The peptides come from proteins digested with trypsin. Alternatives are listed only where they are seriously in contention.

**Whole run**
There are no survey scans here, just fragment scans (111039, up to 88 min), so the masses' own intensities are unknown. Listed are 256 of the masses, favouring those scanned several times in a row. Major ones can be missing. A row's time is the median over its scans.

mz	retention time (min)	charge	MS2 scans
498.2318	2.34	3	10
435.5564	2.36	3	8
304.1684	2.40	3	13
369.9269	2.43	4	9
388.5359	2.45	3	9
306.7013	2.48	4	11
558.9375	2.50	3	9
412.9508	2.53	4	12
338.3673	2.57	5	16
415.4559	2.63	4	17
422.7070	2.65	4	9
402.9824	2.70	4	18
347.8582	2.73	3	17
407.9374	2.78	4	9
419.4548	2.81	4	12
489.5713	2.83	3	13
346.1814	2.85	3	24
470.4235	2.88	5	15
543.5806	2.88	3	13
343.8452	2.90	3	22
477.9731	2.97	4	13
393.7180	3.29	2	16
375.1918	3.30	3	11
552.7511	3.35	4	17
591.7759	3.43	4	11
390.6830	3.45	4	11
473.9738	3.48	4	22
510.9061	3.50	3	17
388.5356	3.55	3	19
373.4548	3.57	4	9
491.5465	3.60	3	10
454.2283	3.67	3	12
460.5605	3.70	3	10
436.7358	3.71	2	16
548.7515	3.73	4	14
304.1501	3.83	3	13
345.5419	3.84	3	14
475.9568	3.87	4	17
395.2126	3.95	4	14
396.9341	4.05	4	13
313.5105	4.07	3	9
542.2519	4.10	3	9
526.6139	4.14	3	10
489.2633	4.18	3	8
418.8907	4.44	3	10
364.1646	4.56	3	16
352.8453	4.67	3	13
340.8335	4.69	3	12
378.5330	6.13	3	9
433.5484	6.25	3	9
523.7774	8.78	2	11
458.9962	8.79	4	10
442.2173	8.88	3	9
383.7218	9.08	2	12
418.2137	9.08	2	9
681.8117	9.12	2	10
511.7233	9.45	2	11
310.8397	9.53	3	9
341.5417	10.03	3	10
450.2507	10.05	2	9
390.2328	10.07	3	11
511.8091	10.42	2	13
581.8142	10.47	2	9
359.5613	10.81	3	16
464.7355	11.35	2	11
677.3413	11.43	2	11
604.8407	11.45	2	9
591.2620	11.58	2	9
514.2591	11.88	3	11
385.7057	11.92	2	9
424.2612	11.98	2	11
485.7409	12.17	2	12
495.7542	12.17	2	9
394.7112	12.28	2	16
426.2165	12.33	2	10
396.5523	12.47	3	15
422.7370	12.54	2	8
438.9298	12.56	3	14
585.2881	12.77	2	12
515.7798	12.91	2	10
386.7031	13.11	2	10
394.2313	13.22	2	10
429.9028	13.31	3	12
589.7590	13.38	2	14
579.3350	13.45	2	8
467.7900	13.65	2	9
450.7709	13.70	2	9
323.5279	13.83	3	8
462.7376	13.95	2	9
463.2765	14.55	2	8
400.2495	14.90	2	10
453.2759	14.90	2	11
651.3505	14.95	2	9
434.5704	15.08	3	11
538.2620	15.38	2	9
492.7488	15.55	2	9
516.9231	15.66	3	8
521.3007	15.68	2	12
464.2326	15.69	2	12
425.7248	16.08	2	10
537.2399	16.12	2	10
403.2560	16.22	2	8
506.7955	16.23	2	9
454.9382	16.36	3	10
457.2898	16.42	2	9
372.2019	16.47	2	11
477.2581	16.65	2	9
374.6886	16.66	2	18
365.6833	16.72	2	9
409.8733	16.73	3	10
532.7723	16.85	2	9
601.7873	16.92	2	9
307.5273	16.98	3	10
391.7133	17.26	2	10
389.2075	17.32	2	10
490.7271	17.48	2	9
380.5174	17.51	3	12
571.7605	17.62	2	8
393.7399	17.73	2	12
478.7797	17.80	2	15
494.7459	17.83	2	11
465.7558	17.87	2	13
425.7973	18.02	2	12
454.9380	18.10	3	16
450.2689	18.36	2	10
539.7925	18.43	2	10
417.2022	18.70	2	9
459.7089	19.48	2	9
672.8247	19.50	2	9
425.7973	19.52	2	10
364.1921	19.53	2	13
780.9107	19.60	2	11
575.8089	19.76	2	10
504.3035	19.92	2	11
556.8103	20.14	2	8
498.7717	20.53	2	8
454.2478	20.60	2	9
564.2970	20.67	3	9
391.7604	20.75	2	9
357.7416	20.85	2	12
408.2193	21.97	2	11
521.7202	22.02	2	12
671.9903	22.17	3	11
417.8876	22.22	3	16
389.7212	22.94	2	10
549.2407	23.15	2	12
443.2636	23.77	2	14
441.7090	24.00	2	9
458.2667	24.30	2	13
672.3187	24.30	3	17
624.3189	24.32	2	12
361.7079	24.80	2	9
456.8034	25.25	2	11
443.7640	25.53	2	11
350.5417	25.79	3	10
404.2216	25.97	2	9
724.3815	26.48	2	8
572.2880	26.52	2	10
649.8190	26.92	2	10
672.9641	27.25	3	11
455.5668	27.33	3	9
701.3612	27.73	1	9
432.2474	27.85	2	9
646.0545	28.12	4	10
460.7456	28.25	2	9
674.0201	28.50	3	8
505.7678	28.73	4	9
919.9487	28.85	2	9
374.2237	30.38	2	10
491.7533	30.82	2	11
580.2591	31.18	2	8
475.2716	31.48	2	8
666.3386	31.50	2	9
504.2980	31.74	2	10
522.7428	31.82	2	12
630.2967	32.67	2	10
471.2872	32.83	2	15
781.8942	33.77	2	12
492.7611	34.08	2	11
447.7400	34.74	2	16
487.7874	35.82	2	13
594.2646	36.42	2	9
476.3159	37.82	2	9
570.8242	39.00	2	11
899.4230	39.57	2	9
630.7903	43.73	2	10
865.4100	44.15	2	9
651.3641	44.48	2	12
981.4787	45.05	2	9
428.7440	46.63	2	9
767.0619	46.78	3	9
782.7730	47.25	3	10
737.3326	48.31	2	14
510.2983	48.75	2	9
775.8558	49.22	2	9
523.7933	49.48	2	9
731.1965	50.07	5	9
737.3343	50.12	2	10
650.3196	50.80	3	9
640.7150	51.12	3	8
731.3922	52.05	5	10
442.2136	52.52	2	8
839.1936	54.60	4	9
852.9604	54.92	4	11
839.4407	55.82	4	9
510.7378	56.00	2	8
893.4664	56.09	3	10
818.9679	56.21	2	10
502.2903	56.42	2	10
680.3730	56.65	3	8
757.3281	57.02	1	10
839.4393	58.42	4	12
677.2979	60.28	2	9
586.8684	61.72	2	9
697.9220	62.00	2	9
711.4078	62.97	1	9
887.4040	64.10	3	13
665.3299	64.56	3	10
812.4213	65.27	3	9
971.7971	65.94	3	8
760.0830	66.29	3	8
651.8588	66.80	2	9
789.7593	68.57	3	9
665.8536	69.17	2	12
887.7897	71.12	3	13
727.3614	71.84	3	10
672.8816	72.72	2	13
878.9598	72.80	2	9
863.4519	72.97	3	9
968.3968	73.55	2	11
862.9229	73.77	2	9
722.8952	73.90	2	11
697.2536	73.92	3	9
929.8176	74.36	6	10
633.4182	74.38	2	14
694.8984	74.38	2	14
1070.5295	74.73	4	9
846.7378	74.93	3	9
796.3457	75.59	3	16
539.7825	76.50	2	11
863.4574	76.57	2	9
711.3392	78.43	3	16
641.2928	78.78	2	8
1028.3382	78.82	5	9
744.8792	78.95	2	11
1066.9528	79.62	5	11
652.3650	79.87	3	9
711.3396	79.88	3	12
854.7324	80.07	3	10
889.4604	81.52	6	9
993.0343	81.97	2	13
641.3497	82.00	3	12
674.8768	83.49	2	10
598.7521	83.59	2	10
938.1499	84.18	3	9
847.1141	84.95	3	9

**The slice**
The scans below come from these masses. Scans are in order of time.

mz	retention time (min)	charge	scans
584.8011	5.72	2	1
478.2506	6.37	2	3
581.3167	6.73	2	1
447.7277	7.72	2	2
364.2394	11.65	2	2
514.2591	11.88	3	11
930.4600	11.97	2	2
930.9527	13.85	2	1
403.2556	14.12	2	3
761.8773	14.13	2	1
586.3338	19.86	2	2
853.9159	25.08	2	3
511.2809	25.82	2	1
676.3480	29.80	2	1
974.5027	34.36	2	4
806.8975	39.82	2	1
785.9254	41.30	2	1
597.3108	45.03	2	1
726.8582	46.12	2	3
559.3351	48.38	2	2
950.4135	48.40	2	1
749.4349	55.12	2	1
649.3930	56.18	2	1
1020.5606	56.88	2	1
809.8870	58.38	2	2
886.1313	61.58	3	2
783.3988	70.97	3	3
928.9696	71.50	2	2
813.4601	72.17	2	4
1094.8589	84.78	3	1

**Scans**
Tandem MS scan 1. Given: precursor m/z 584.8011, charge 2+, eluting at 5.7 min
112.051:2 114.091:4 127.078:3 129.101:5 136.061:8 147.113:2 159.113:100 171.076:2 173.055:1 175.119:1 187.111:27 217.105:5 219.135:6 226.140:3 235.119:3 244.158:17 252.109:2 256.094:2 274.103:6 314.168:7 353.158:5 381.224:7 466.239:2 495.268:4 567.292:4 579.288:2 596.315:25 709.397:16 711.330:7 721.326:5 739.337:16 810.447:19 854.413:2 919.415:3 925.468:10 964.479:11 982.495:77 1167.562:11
Matches: {"SVGDTITNHPK": "secure"}
Fragment annotation: 129.101 [y1-H2O], 147.113 [y1], 159.113 [a2], 173.055 [int. GD], 235.119 [int. HP], 252.109 [int. NH], 256.094 [int. GDT-H2O], 274.103 [int. GDT], 353.158 [int. TNH], 381.224 [y3], 466.239 [int. ITNH], 495.268 [y4], 579.288 [y5-NH3], 596.315 [y5], 709.397 [y6], 810.447 [y7], 925.468 [y8], 964.479 [y9-H2O], 982.495 [y9]

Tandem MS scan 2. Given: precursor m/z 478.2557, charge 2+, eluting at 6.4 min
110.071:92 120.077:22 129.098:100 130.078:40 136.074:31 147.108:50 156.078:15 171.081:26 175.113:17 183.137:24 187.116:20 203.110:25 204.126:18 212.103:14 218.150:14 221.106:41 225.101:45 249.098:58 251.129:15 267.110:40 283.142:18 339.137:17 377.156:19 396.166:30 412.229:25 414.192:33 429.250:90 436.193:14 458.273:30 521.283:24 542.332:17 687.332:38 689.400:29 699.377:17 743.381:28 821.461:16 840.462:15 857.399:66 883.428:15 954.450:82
Matches: {"EHFIPNAK": "secure"}
Fragment annotation: 110.071 [H immonium], 218.150 [y2], 249.098 [b2-H2O], 267.110 [b2], 283.142 [int. PNA], 396.166 [b3-H2O], 429.250 [y4], 542.332 [y5], 689.400 [y6]

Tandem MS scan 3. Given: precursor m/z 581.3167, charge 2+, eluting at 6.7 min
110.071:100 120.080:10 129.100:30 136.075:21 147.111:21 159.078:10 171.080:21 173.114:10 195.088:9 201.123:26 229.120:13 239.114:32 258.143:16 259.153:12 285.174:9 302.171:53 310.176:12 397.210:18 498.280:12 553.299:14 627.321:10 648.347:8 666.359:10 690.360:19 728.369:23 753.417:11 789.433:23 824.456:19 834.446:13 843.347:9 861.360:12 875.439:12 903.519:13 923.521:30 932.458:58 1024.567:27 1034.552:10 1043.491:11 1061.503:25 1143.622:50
Matches: {"HTVATVGVSYK": "secure"}
Fragment annotation: 110.071 [H immonium], 136.075 [Y immonium], 147.111 [y1], 239.114 [b2], 258.143 [int. TVG], 310.176 [y2], 397.210 [y3], 553.299 [y5], 648.347 [b7-H2O], 666.359 [b7], 753.417 [y7], 824.456 [y8], 834.446 [b9-H2O], 923.521 [y9], 1024.567 [y10]

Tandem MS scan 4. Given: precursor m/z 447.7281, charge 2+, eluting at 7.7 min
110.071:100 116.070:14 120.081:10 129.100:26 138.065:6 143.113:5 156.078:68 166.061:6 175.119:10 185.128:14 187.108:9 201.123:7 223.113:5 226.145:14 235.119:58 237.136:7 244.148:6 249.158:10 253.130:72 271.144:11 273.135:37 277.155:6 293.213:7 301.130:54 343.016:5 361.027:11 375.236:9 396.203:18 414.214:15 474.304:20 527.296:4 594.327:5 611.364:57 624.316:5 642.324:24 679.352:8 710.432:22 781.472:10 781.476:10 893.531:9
Matches: {"HYIIDPH": "probable", "HYILDPH": "outside chance"}
The I/L forms fit the peaks equally well.
Fragment annotation, taking the likeliest candidate: 110.071 [H immonium], 138.065 [y1-H2O], 156.078 [y1], 235.119 [y2-H2O], 249.158 [int. YI-CO], 253.130 [y2], 273.135 [a2], 277.155 [int. YI], 301.130 [b2], 396.203 [b3-H2O], 414.214 [b3], 527.296 [b4], 594.327 [y5], 624.316 [b5-H2O], 642.324 [b5]

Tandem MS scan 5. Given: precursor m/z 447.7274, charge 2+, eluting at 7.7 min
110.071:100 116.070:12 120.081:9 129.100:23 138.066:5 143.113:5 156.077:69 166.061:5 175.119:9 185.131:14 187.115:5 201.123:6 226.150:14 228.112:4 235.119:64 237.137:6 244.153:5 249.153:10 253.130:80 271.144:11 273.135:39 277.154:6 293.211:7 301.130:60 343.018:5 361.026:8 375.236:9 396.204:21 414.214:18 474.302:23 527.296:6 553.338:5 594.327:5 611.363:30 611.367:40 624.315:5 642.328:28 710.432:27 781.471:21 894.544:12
Same precursor as scan 4 and at about the same time. The peaks in common include that scan's b2, b3, b4, b5, y1, y2 and y5.
Matches: {"HYIIDPH": "probable", "HYILDPH": "outside chance"}
The I/L forms fit the peaks equally well.
Fragment annotation, taking the likeliest candidate: 110.071 [H immonium], 138.066 [y1-H2O], 156.077 [y1], 235.119 [y2-H2O], 253.130 [y2], 273.135 [a2], 277.154 [int. YI], 301.130 [b2], 396.204 [b3-H2O], 414.214 [b3], 527.296 [b4], 594.327 [y5], 624.315 [b5-H2O], 642.328 [b5]

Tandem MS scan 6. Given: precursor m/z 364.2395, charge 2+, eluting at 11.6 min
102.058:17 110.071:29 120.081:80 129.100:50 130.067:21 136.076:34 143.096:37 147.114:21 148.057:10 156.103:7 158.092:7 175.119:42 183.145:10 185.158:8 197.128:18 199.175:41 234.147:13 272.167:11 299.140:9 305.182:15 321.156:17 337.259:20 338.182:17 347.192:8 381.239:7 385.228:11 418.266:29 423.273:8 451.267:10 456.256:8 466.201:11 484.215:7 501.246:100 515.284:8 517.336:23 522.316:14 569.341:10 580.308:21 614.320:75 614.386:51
Matches: {"LPVIASK": "secure"}
Fragment annotation: 147.114 [y1], 234.147 [y2], 305.182 [y3], 418.266 [y4], 517.336 [y5], 614.386 [y6]

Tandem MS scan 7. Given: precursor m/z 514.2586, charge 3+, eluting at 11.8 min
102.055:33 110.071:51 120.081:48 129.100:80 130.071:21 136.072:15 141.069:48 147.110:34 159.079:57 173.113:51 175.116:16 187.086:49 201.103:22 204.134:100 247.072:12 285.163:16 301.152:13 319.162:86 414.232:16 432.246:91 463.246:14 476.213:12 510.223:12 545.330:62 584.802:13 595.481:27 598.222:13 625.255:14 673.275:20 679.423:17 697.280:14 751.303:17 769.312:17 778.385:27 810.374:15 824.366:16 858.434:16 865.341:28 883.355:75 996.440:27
Matches: {"GEVSHDGSNLIIN(+0.98)GK": "secure"}
Fragment annotation: 102.055 [E immonium], 110.071 [H immonium], 159.079 [a2], 204.134 [y2], 301.152 [y3-H2O], 319.162 [y3], 414.232 [y4-H2O], 432.246 [y4], 545.330 [y5], 584.802 [y11++], 625.255 [b6], 751.303 [b8-H2O], 769.312 [b8], 865.341 [b9-H2O], 883.355 [b9], 996.440 [b10]

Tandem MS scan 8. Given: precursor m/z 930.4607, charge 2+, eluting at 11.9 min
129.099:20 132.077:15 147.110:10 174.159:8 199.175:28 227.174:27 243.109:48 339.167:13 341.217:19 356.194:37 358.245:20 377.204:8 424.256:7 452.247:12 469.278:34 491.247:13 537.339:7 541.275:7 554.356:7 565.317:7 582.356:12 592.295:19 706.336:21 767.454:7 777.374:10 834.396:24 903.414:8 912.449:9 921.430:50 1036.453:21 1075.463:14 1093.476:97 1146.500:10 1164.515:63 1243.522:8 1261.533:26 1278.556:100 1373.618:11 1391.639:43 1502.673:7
Matches: {"ILNQLNAGDSGANTNTEK": "secure"}
Fragment annotation: 227.174 [b2], 243.109 [int. NQ], 341.217 [b3], 356.194 [int. LNQ], 377.204 [y3], 452.247 [b4-NH3], 469.278 [b4], 491.247 [y4], 582.356 [b5], 592.295 [y5], 706.336 [y6], 777.374 [y7], 834.396 [y8], 903.414 [y9-H2O], 921.430 [y9], 1036.453 [y10], 1075.463 [y11-H2O], 1093.476 [y11], 1146.500 [y12-H2O], 1164.515 [y12], 1261.533 [y13-NH3], 1278.556 [y13], 1373.618 [y14-H2O], 1391.639 [y14], 1502.673 [y15-NH3]

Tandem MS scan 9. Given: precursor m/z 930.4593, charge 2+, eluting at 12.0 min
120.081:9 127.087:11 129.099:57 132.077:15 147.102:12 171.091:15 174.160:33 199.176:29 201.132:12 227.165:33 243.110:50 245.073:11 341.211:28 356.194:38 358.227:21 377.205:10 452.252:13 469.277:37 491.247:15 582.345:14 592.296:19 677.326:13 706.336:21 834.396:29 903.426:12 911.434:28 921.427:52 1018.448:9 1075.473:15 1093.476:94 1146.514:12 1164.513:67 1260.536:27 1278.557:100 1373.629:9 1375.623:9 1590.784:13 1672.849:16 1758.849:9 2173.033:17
Same precursor as scan 8 and at about the same time. Shared peaks include that scan's y4, y5, y6, y8, y9, y11, y12 and y13.
Matches: {"ILNQLNAGDSGANTNTEK": "secure"}
Fragment annotation: 243.110 [int. NQ], 356.194 [int. LNQ], 377.205 [y3], 452.252 [b4-NH3], 469.277 [b4], 491.247 [y4], 592.296 [y5], 706.336 [y6], 834.396 [y8], 903.426 [y9-H2O], 921.427 [y9], 1018.448 [y10-H2O], 1075.473 [y11-H2O], 1093.476 [y11], 1164.513 [y12], 1260.536 [y13-H2O], 1278.557 [y13], 1373.629 [y14-H2O]

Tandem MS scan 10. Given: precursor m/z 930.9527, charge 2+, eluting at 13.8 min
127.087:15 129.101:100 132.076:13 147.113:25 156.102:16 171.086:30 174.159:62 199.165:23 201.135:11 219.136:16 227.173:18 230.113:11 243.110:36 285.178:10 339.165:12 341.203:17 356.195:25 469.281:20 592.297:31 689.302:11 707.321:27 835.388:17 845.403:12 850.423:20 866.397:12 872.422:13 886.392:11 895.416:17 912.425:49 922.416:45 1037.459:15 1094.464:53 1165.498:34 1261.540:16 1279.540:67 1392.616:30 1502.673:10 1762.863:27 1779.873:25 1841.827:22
Relative to scan 8, the neutral mass is about 0.98 Da heavier. Recurring here: that scan's b2, b4 and y5. Moved by the same mass: scan 8's y6 to 707.321, y8 to 835.388, y9 to 922.416, y11 to 1094.464, y12 to 1165.498.
Matches: {"ILNQLNAGDSGAN(+0.98)TNTEK": "secure"}
Fragment annotation: 129.101 [y1-H2O], 147.113 [y1], 227.173 [b2], 243.110 [int. NAG], 356.195 [int. LNQ], 469.281 [b4], 592.297 [y5], 689.302 [y6-H2O], 707.321 [y6], 835.388 [y8], 922.416 [y9], 1094.464 [y11], 1165.498 [y12], 1261.540 [y13-H2O], 1279.540 [y13], 1392.616 [y14], 1502.673 [y15-H2O]

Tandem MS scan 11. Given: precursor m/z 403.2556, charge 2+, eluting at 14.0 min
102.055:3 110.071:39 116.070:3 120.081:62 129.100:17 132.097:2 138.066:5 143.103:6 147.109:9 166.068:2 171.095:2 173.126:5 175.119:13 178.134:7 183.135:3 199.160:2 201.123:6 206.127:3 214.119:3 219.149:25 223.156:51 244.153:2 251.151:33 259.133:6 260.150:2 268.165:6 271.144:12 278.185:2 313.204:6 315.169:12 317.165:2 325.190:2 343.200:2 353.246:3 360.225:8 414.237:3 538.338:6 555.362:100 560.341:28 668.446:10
Matches: not identified

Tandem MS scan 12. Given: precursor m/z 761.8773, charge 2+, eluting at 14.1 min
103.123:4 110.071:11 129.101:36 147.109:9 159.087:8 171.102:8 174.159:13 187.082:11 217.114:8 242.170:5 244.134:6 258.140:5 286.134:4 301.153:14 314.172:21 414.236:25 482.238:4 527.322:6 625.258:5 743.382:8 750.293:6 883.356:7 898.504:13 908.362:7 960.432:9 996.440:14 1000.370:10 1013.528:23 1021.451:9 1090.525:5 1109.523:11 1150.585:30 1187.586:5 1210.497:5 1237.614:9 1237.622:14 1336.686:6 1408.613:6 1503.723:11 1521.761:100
Against scan 7, this peptide measures about 18.01 Da lighter. The peaks in common include scan 7's b6, b9 and b10. Shifted by that mass: scan 7's y3 to 301.153, y4 to 414.236, y5 to 527.322.
Matches: {"GEVSHDGSNLIIN(-17.03)GK": "favoured"}
Fragment annotation: 110.071 [H immonium], 129.101 [y1-H2O], 301.153 [y3], 414.236 [y4], 527.322 [y5], 625.258 [b6], 883.356 [b9], 898.504 [y9], 996.440 [b10], 1013.528 [y10], 1109.523 [b11], 1150.585 [y11], 1237.614 [y12], 1336.686 [y13]

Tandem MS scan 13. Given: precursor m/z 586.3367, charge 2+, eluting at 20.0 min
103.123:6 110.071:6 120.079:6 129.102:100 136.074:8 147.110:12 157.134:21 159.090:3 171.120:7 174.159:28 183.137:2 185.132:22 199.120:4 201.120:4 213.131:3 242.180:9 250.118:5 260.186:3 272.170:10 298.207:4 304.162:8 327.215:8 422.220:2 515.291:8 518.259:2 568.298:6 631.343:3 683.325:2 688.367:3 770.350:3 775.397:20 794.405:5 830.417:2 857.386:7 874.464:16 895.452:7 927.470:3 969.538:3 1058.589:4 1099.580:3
Matches: {"IAIVSNANEIK": "secure"}
Fragment annotation: 129.102 [y1-H2O], 147.110 [y1], 157.134 [a2], 185.132 [b2], 298.207 [b3], 688.367 [y6], 775.397 [y7], 874.464 [y8], 895.452 [b9-NH3], 969.538 [y9-H2O], 1058.589 [y10]

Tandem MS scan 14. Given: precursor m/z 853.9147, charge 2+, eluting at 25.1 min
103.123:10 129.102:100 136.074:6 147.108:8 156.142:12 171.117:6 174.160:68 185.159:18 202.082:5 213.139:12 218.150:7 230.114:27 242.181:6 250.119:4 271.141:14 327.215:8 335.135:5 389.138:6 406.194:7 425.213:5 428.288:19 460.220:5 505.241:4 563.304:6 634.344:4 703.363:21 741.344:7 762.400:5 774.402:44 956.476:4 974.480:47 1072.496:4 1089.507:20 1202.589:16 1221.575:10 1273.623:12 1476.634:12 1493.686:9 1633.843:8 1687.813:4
Matches: {"VGNYALDPDQATLDSK": "secure"}
Fragment annotation: 129.102 [a2], 136.074 [Y immonium], 271.141 [b3], 335.135 [int. GNY], 505.241 [b5], 563.304 [y5], 634.344 [y6], 762.400 [y7], 956.476 [y9-H2O], 974.480 [y9], 1089.507 [y10], 1202.589 [y11], 1273.623 [y12]

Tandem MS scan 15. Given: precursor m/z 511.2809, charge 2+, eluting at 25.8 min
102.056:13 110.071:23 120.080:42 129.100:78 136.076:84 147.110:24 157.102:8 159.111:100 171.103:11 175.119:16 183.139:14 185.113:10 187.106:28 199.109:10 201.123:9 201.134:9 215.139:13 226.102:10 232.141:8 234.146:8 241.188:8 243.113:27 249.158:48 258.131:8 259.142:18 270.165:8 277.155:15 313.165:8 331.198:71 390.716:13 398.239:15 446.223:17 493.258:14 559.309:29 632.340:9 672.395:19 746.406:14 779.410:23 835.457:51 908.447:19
Matches: {"SVYIIDPSK": "secure"}
Fragment annotation: 136.076 [Y immonium], 147.110 [y1], 159.111 [a2], 187.106 [b2], 234.146 [y2], 249.158 [int. YI-CO], 277.155 [int. YI], 331.198 [y3], 446.223 [y4], 559.309 [y5], 672.395 [y6], 835.457 [y7]

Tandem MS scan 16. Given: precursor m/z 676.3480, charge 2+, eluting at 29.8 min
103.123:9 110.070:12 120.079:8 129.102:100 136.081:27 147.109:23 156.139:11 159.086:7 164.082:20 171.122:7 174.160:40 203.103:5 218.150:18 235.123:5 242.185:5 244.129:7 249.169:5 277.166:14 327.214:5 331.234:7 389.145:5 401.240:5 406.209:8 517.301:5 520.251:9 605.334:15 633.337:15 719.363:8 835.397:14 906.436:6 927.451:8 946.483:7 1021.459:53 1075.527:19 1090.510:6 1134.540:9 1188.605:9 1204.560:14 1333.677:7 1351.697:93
Matches: {"(+26.02)-HLENISDADIAK": "probable"}
Fragment annotation: 110.070 [H immonium], 129.102 [y1-H2O], 164.082 [b1], 218.150 [y2], 249.169 [a2], 277.166 [b2], 331.234 [y3], 406.209 [b3], 517.301 [y5], 520.251 [b4], 633.337 [b5], 719.363 [y7], 835.397 [b7], 906.436 [b8], 946.483 [y9], 1021.459 [b9], 1075.527 [y10], 1134.540 [b10], 1188.605 [y11]

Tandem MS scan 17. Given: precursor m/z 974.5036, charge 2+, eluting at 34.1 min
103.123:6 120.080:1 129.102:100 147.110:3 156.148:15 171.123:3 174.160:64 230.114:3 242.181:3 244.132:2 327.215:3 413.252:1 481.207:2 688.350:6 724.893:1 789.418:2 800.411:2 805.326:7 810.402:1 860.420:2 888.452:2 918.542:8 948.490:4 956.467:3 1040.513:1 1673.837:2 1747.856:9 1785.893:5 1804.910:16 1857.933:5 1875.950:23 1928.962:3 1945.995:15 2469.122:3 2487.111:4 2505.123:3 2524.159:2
Matches: no confident match

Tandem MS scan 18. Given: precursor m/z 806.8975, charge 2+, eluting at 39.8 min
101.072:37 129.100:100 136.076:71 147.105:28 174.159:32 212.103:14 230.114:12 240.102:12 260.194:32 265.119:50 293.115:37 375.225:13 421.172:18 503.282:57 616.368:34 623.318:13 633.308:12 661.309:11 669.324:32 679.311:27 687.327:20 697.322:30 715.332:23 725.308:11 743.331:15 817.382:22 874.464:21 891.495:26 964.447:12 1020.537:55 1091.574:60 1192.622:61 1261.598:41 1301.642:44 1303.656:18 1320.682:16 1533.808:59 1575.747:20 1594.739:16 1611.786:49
Matches: {"YEQTAEQFLGADIK": "secure"}
Fragment annotation: 101.072 [Q immonium], 136.076 [Y immonium], 212.103 [int. QT-H2O], 230.114 [int. QT], 260.194 [y2], 265.119 [a2], 293.115 [b2], 375.225 [y3], 421.172 [b3], 503.282 [y5], 616.368 [y6], 874.464 [y8-NH3], 891.495 [y8], 1020.537 [y9], 1091.574 [y10], 1192.622 [y11], 1303.656 [y12-NH3], 1320.682 [y12]

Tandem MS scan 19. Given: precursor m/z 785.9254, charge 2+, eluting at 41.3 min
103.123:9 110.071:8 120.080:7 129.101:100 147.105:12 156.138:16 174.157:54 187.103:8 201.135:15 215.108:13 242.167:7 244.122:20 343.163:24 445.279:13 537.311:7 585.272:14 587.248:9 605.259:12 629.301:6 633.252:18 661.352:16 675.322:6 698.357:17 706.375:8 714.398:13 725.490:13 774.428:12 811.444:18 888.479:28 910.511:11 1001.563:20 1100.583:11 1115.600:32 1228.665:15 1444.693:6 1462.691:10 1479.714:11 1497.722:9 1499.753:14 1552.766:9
Matches: {"VDQLNLNLTDGQIK": "secure"}
Fragment annotation: 129.101 [y1-H2O], 343.163 [b3], 445.279 [y4], 661.352 [y6], 774.428 [y7], 888.479 [y8], 910.511 [b8], 1001.563 [y9], 1115.600 [y10], 1228.665 [y11]

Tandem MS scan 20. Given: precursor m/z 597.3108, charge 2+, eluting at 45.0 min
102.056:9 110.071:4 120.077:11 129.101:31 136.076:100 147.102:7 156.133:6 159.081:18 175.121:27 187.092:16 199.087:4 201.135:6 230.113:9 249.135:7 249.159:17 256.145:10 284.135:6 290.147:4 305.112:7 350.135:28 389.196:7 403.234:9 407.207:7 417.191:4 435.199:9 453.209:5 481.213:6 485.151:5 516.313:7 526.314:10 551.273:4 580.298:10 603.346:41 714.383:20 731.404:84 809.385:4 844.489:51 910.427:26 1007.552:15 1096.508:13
Matches: {"DAYIQSLIDR": "secure"}
Fragment annotation: 136.076 [Y immonium], 175.121 [y1], 290.147 [y2], 350.135 [b3], 403.234 [y3], 516.313 [y4], 603.346 [y5], 714.383 [y6-NH3], 731.404 [y6], 844.489 [y7], 1007.552 [y8]

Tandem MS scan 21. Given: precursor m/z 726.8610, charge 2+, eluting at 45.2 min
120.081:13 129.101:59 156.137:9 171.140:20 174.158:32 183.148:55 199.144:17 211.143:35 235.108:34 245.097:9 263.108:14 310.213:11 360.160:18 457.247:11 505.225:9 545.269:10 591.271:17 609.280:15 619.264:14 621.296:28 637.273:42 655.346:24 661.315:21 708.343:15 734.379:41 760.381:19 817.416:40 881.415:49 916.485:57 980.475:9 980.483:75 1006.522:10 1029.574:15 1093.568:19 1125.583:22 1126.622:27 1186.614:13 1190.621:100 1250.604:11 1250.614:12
Matches: {"DFPIVM(+15.99)LNSTGSR": "secure"}
Fragment annotation: 120.081 [F immonium], 235.108 [a2], 310.213 [int. PIV], 360.160 [b3], 457.247 [int. PIVM(+15.99)], 621.296 [y6], 655.346 [b6-CH4SO], 734.379 [y7], 817.416 [y8-CH4SO], 881.415 [y8], 916.485 [y9-CH4SO], 980.483 [y9], 1029.574 [y10-CH4SO], 1093.568 [y10], 1126.622 [y11-CH4SO], 1190.621 [y11]
Apparently also in the isolation window: VVITAPSSTAPM(+15.99)FVVGVNEDK, charge 3, m/z 726.38; its peaks: 199.144 [b2], 505.225 [y4], 661.315 [y6], 760.381 [y7], 1006.522 [y9], 1250.614 [y11]

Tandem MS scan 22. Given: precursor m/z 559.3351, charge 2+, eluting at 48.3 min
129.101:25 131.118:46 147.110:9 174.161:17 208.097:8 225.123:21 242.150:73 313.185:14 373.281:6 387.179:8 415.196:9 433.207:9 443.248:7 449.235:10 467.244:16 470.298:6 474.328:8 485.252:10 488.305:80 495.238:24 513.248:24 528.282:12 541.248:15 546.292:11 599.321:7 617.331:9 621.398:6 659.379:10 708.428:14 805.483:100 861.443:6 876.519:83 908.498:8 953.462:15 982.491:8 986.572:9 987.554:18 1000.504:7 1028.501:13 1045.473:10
Matches: {"LQAPSFTLLK": "secure"}
Fragment annotation: 129.101 [y1-H2O], 225.123 [b2-NH3], 242.150 [b2], 313.185 [b3], 373.281 [y3], 433.207 [int. PSFT], 474.328 [y4], 546.292 [int. PSFTL], 621.398 [y5], 659.379 [int. PSFTLL], 708.428 [y6], 805.483 [y7], 876.519 [y8], 986.572 [y9-H2O], 987.554 [y9-NH3]

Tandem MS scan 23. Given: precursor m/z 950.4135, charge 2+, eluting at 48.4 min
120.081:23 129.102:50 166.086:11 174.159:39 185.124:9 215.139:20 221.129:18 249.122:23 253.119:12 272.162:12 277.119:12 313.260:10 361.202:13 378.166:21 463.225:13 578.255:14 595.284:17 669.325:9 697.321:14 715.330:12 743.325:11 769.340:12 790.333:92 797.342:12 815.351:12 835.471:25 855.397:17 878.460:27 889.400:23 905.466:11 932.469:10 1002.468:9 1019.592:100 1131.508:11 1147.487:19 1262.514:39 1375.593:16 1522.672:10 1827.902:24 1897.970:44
Matches: {"TFEFLDEEVPDDSSNR": "secure"}
Fragment annotation: 120.081 [F immonium], 221.129 [a2], 249.122 [b2], 378.166 [b3], 463.225 [y4], 578.255 [y5], 790.333 [y7], 889.400 [y8], 1147.487 [y10], 1262.514 [y11], 1375.593 [y12], 1522.672 [y13]

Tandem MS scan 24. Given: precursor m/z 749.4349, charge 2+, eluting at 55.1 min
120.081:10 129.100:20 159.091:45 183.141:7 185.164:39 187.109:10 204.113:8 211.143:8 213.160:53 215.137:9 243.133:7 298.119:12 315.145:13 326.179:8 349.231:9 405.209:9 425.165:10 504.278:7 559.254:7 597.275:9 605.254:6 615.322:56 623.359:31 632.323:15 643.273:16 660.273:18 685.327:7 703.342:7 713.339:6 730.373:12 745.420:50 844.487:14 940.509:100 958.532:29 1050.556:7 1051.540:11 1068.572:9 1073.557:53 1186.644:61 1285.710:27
Matches: {"VLVLDNVIQVTER": "secure"}
Fragment annotation: 185.164 [a2], 213.160 [b2], 405.209 [y3], 504.278 [y4], 745.420 [y6], 844.487 [y7], 958.532 [y8], 1073.557 [y9], 1186.644 [y10], 1285.710 [y11]

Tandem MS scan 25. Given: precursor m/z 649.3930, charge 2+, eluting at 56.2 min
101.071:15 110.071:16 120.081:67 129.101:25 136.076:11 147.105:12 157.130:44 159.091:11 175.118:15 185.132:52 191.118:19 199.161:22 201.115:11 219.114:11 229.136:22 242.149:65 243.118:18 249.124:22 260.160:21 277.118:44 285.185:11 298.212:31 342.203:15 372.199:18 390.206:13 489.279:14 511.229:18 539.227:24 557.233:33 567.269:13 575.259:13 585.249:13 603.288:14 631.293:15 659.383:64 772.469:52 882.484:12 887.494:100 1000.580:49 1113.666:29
Matches: {"AILIDLGISQVR": "secure"}
Fragment annotation: 101.071 [Q immonium], 175.118 [y1], 298.212 [b3], 342.203 [int. LID], 489.279 [y4], 659.383 [y6], 772.469 [y7], 887.494 [y8], 1000.580 [y9], 1113.666 [y10]

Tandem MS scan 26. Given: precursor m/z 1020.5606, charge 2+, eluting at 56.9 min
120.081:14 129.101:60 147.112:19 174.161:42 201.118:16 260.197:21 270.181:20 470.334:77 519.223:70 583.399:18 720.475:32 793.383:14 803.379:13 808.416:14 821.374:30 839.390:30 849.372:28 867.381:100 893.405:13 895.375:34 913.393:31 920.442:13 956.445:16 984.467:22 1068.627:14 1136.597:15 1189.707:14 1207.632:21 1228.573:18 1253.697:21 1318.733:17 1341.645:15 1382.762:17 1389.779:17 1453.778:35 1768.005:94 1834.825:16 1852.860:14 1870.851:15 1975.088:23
Matches: {"GVISTQAESM(+15.99)WIHLPIIK selected as M+1": "probable"}
Fragment annotation: 129.101 [a2], 147.112 [y1], 260.197 [y2], 270.181 [b3], 470.334 [y4], 720.475 [y6], 1189.707 [y10-CH4SO], 1253.697 [y10], 1382.762 [y11], 1389.779 [y12-CH4SO], 1453.778 [y12]

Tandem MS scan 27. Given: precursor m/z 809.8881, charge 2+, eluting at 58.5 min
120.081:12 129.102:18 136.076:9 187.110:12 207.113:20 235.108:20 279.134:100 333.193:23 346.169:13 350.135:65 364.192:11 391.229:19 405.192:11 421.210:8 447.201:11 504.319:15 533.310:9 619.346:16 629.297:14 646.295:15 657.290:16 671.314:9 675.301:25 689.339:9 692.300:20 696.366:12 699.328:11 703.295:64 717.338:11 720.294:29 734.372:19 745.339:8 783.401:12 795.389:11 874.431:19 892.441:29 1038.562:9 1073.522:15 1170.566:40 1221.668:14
Matches: {"SFDVPPPVIDDASPY": "favoured"}
Fragment annotation: 120.081 [F immonium], 136.076 [Y immonium], 207.113 [a2], 235.108 [b2], 279.134 [y2], 350.135 [b3], 504.319 [int. PPPVI], 619.346 [int. PPPVID], 1073.522 [y10], 1170.566 [y11]

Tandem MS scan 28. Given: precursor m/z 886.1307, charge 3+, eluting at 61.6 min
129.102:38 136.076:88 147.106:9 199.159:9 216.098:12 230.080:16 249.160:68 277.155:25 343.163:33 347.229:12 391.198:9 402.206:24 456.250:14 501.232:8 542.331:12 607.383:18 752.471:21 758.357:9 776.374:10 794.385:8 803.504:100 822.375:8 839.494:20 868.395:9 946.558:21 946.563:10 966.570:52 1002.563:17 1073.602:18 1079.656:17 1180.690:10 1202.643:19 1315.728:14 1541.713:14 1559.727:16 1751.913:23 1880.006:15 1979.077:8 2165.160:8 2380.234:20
Matches: {"YLNTADVKPEEDTTLYPVFLSLK": "secure"}
Fragment annotation: 129.102 [y1-H2O], 136.076 [Y immonium], 216.098 [int. NT], 249.160 [a2], 277.155 [b2], 347.229 [y3], 391.198 [b3], 607.383 [y5], 803.504 [y7], 966.570 [y8], 1079.656 [y9], 1180.690 [y10], 1559.727 [b14-H2O], 1751.913 [y15], 1880.006 [y16], 1979.077 [y17], 2165.160 [y19], 2380.234 [y21]
Apparently also in the isolation window: NDILLEAYSPLGPLQK, charge 2, m/z 885.99; its peaks: 343.163 [b3], 542.331 [y5], 752.471 [y7], 839.494 [y8], 1002.563 [y9], 1073.602 [y10], 1202.643 [y11], 1315.728 [y12]

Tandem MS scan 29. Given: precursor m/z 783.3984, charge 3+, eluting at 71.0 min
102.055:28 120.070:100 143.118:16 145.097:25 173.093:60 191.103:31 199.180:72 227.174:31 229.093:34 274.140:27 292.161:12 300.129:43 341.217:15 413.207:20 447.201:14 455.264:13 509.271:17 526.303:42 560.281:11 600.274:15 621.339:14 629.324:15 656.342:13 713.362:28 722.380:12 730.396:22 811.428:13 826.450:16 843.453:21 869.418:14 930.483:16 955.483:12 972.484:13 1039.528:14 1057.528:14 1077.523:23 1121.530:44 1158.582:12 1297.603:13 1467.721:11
Matches: {"IINNAFGIEEGLM(+15.99)TTVHSITAT": "secure"}
Fragment annotation: 102.055 [y1-H2O], 173.093 [y2-H2O], 191.103 [y2], 199.180 [a2], 227.174 [b2], 229.093 [int. NN], 274.140 [y3-H2O], 300.129 [int. NNA], 341.217 [b3], 447.201 [int. NNAF], 455.264 [b4], 509.271 [b5-NH3], 526.303 [b5], 629.324 [y6], 656.342 [b6-NH3], 713.362 [b7-NH3], 730.396 [b7], 811.428 [y8-H2O], 826.450 [b8-NH3], 930.483 [y9], 955.483 [b9-NH3], 972.484 [b18++], 1077.523 [y10], 1158.582 [b11]

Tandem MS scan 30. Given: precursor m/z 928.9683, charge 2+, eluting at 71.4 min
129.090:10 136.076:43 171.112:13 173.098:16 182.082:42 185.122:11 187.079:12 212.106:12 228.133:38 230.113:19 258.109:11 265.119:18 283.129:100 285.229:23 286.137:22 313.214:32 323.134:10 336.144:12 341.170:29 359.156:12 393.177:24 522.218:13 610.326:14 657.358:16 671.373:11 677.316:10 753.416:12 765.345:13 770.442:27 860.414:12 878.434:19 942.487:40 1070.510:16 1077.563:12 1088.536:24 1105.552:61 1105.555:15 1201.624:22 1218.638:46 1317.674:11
Matches: {"VAGITTNIGDYLVEGATY": "secure"}
Fragment annotation: 136.076 [Y immonium], 171.112 [b2], 182.082 [y1], 228.133 [b3], 230.113 [int. GAT], 258.109 [int. EGA], 265.119 [y2-H2O], 283.129 [y2], 286.137 [int. IGD], 359.156 [int. EGAT], 393.177 [y4-H2O], 522.218 [y5-H2O], 657.358 [b7], 753.416 [b8-NH3], 770.442 [b8], 942.487 [b10], 1077.563 [a11], 1088.536 [b11-NH3], 1105.552 [b11], 1218.638 [b12]

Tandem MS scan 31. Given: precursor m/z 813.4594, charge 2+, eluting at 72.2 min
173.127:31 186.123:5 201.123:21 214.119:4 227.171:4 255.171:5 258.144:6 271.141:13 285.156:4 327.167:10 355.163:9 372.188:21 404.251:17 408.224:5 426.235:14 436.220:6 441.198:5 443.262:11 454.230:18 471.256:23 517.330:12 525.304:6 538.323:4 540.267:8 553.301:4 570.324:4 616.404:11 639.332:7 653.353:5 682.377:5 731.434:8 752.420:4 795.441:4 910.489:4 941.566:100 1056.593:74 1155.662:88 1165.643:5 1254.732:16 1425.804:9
Matches: {"SLGNVVDPLDVISGIK": "secure"}
Fragment annotation: 173.127 [a2], 186.123 [int. NV-CO], 201.123 [b2], 214.119 [int. NV], 258.144 [b3], 271.141 [int. GNV], 285.156 [int. LGN], 355.163 [b4-NH3], 372.188 [b4], 404.251 [y4], 441.198 [int. DPLD], 443.262 [a5], 454.230 [b5-NH3], 471.256 [b5], 517.330 [y5], 538.323 [int. PLDVI], 553.301 [b6-NH3], 570.324 [b6], 616.404 [y6], 731.434 [y7], 941.566 [y9], 1056.593 [y10], 1155.662 [y11], 1254.732 [y12], 1425.804 [y14]

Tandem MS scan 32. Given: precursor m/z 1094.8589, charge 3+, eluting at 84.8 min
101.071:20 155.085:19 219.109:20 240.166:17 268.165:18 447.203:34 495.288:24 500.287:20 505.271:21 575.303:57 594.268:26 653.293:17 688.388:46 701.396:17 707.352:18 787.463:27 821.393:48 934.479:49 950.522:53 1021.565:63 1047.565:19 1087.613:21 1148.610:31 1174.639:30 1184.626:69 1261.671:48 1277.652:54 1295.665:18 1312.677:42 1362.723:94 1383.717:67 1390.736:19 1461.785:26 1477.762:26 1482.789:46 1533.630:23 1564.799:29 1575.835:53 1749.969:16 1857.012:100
Matches: {"FSPYGTFGTMSGGENPGIVAQYAYVIGELEK": "probable"}
Fragment annotation: 101.071 [Q immonium], 268.165 [int. PGI], 575.303 [y5], 653.293 [b6], 688.388 [y6], 787.463 [y7], 950.522 [y8], 1021.565 [y9], 1184.626 [y10], 1295.665 [y11-NH3], 1312.677 [y11], 1383.717 [y12], 1482.789 [y13], 1533.630 [b15], 1749.969 [y16]
Apparently also in the isolation window: FAIPAINVTSSSTVVAALEAAR, charge 2, m/z 1094.60; its peaks: 500.287 [b5], 701.396 [y7], 1087.613 [y11], 1174.639 [y12], 1261.671 [y13], 1362.723 [y14], 1461.785 [y15], 1575.835 [y16], 1857.012 [y19]

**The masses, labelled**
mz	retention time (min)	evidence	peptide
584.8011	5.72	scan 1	SVGDTITNHPK
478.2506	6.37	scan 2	EHFIPNAK
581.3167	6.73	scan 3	HTVATVGVSYK
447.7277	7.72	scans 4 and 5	HYIIDPH
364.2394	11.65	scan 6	LPVIASK
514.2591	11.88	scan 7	GEVSHDGSNLIIN(+0.98)GK
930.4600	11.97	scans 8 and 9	ILNQLNAGDSGANTNTEK
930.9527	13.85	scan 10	ILNQLNAGDSGAN(+0.98)TNTEK
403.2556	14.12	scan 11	unknown
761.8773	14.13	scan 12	GEVSHDGSNLIIN(-17.03)GK (uncertain)
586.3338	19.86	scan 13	IAIVSNANEIK
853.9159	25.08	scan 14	VGNYALDPDQATLDSK
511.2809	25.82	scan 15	SVYIIDPSK
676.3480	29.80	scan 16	(+26.02)-HLENISDADIAK
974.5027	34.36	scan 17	unknown
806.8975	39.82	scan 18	YEQTAEQFLGADIK
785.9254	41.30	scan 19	VDQLNLNLTDGQIK
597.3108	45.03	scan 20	DAYIQSLIDR
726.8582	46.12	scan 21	DFPIVM(+15.99)LNSTGSR
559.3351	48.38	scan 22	LQAPSFTLLK
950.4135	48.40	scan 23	TFEFLDEEVPDDSSNR
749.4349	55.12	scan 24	VLVLDNVIQVTER
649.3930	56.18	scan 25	AILIDLGISQVR
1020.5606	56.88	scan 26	GVISTQAESM(+15.99)WIHLPIIK selected as M+1
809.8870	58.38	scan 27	SFDVPPPVIDDASPY (uncertain)
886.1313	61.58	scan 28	YLNTADVKPEEDTTLYPVFLSLK
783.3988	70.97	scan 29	IINNAFGIEEGLM(+15.99)TTVHSITAT
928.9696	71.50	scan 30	VAGITTNIGDYLVEGATY
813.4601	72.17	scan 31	SLGNVVDPLDVISGIK
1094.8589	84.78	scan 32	FSPYGTFGTMSGGENPGIVAQYAYVIGELEK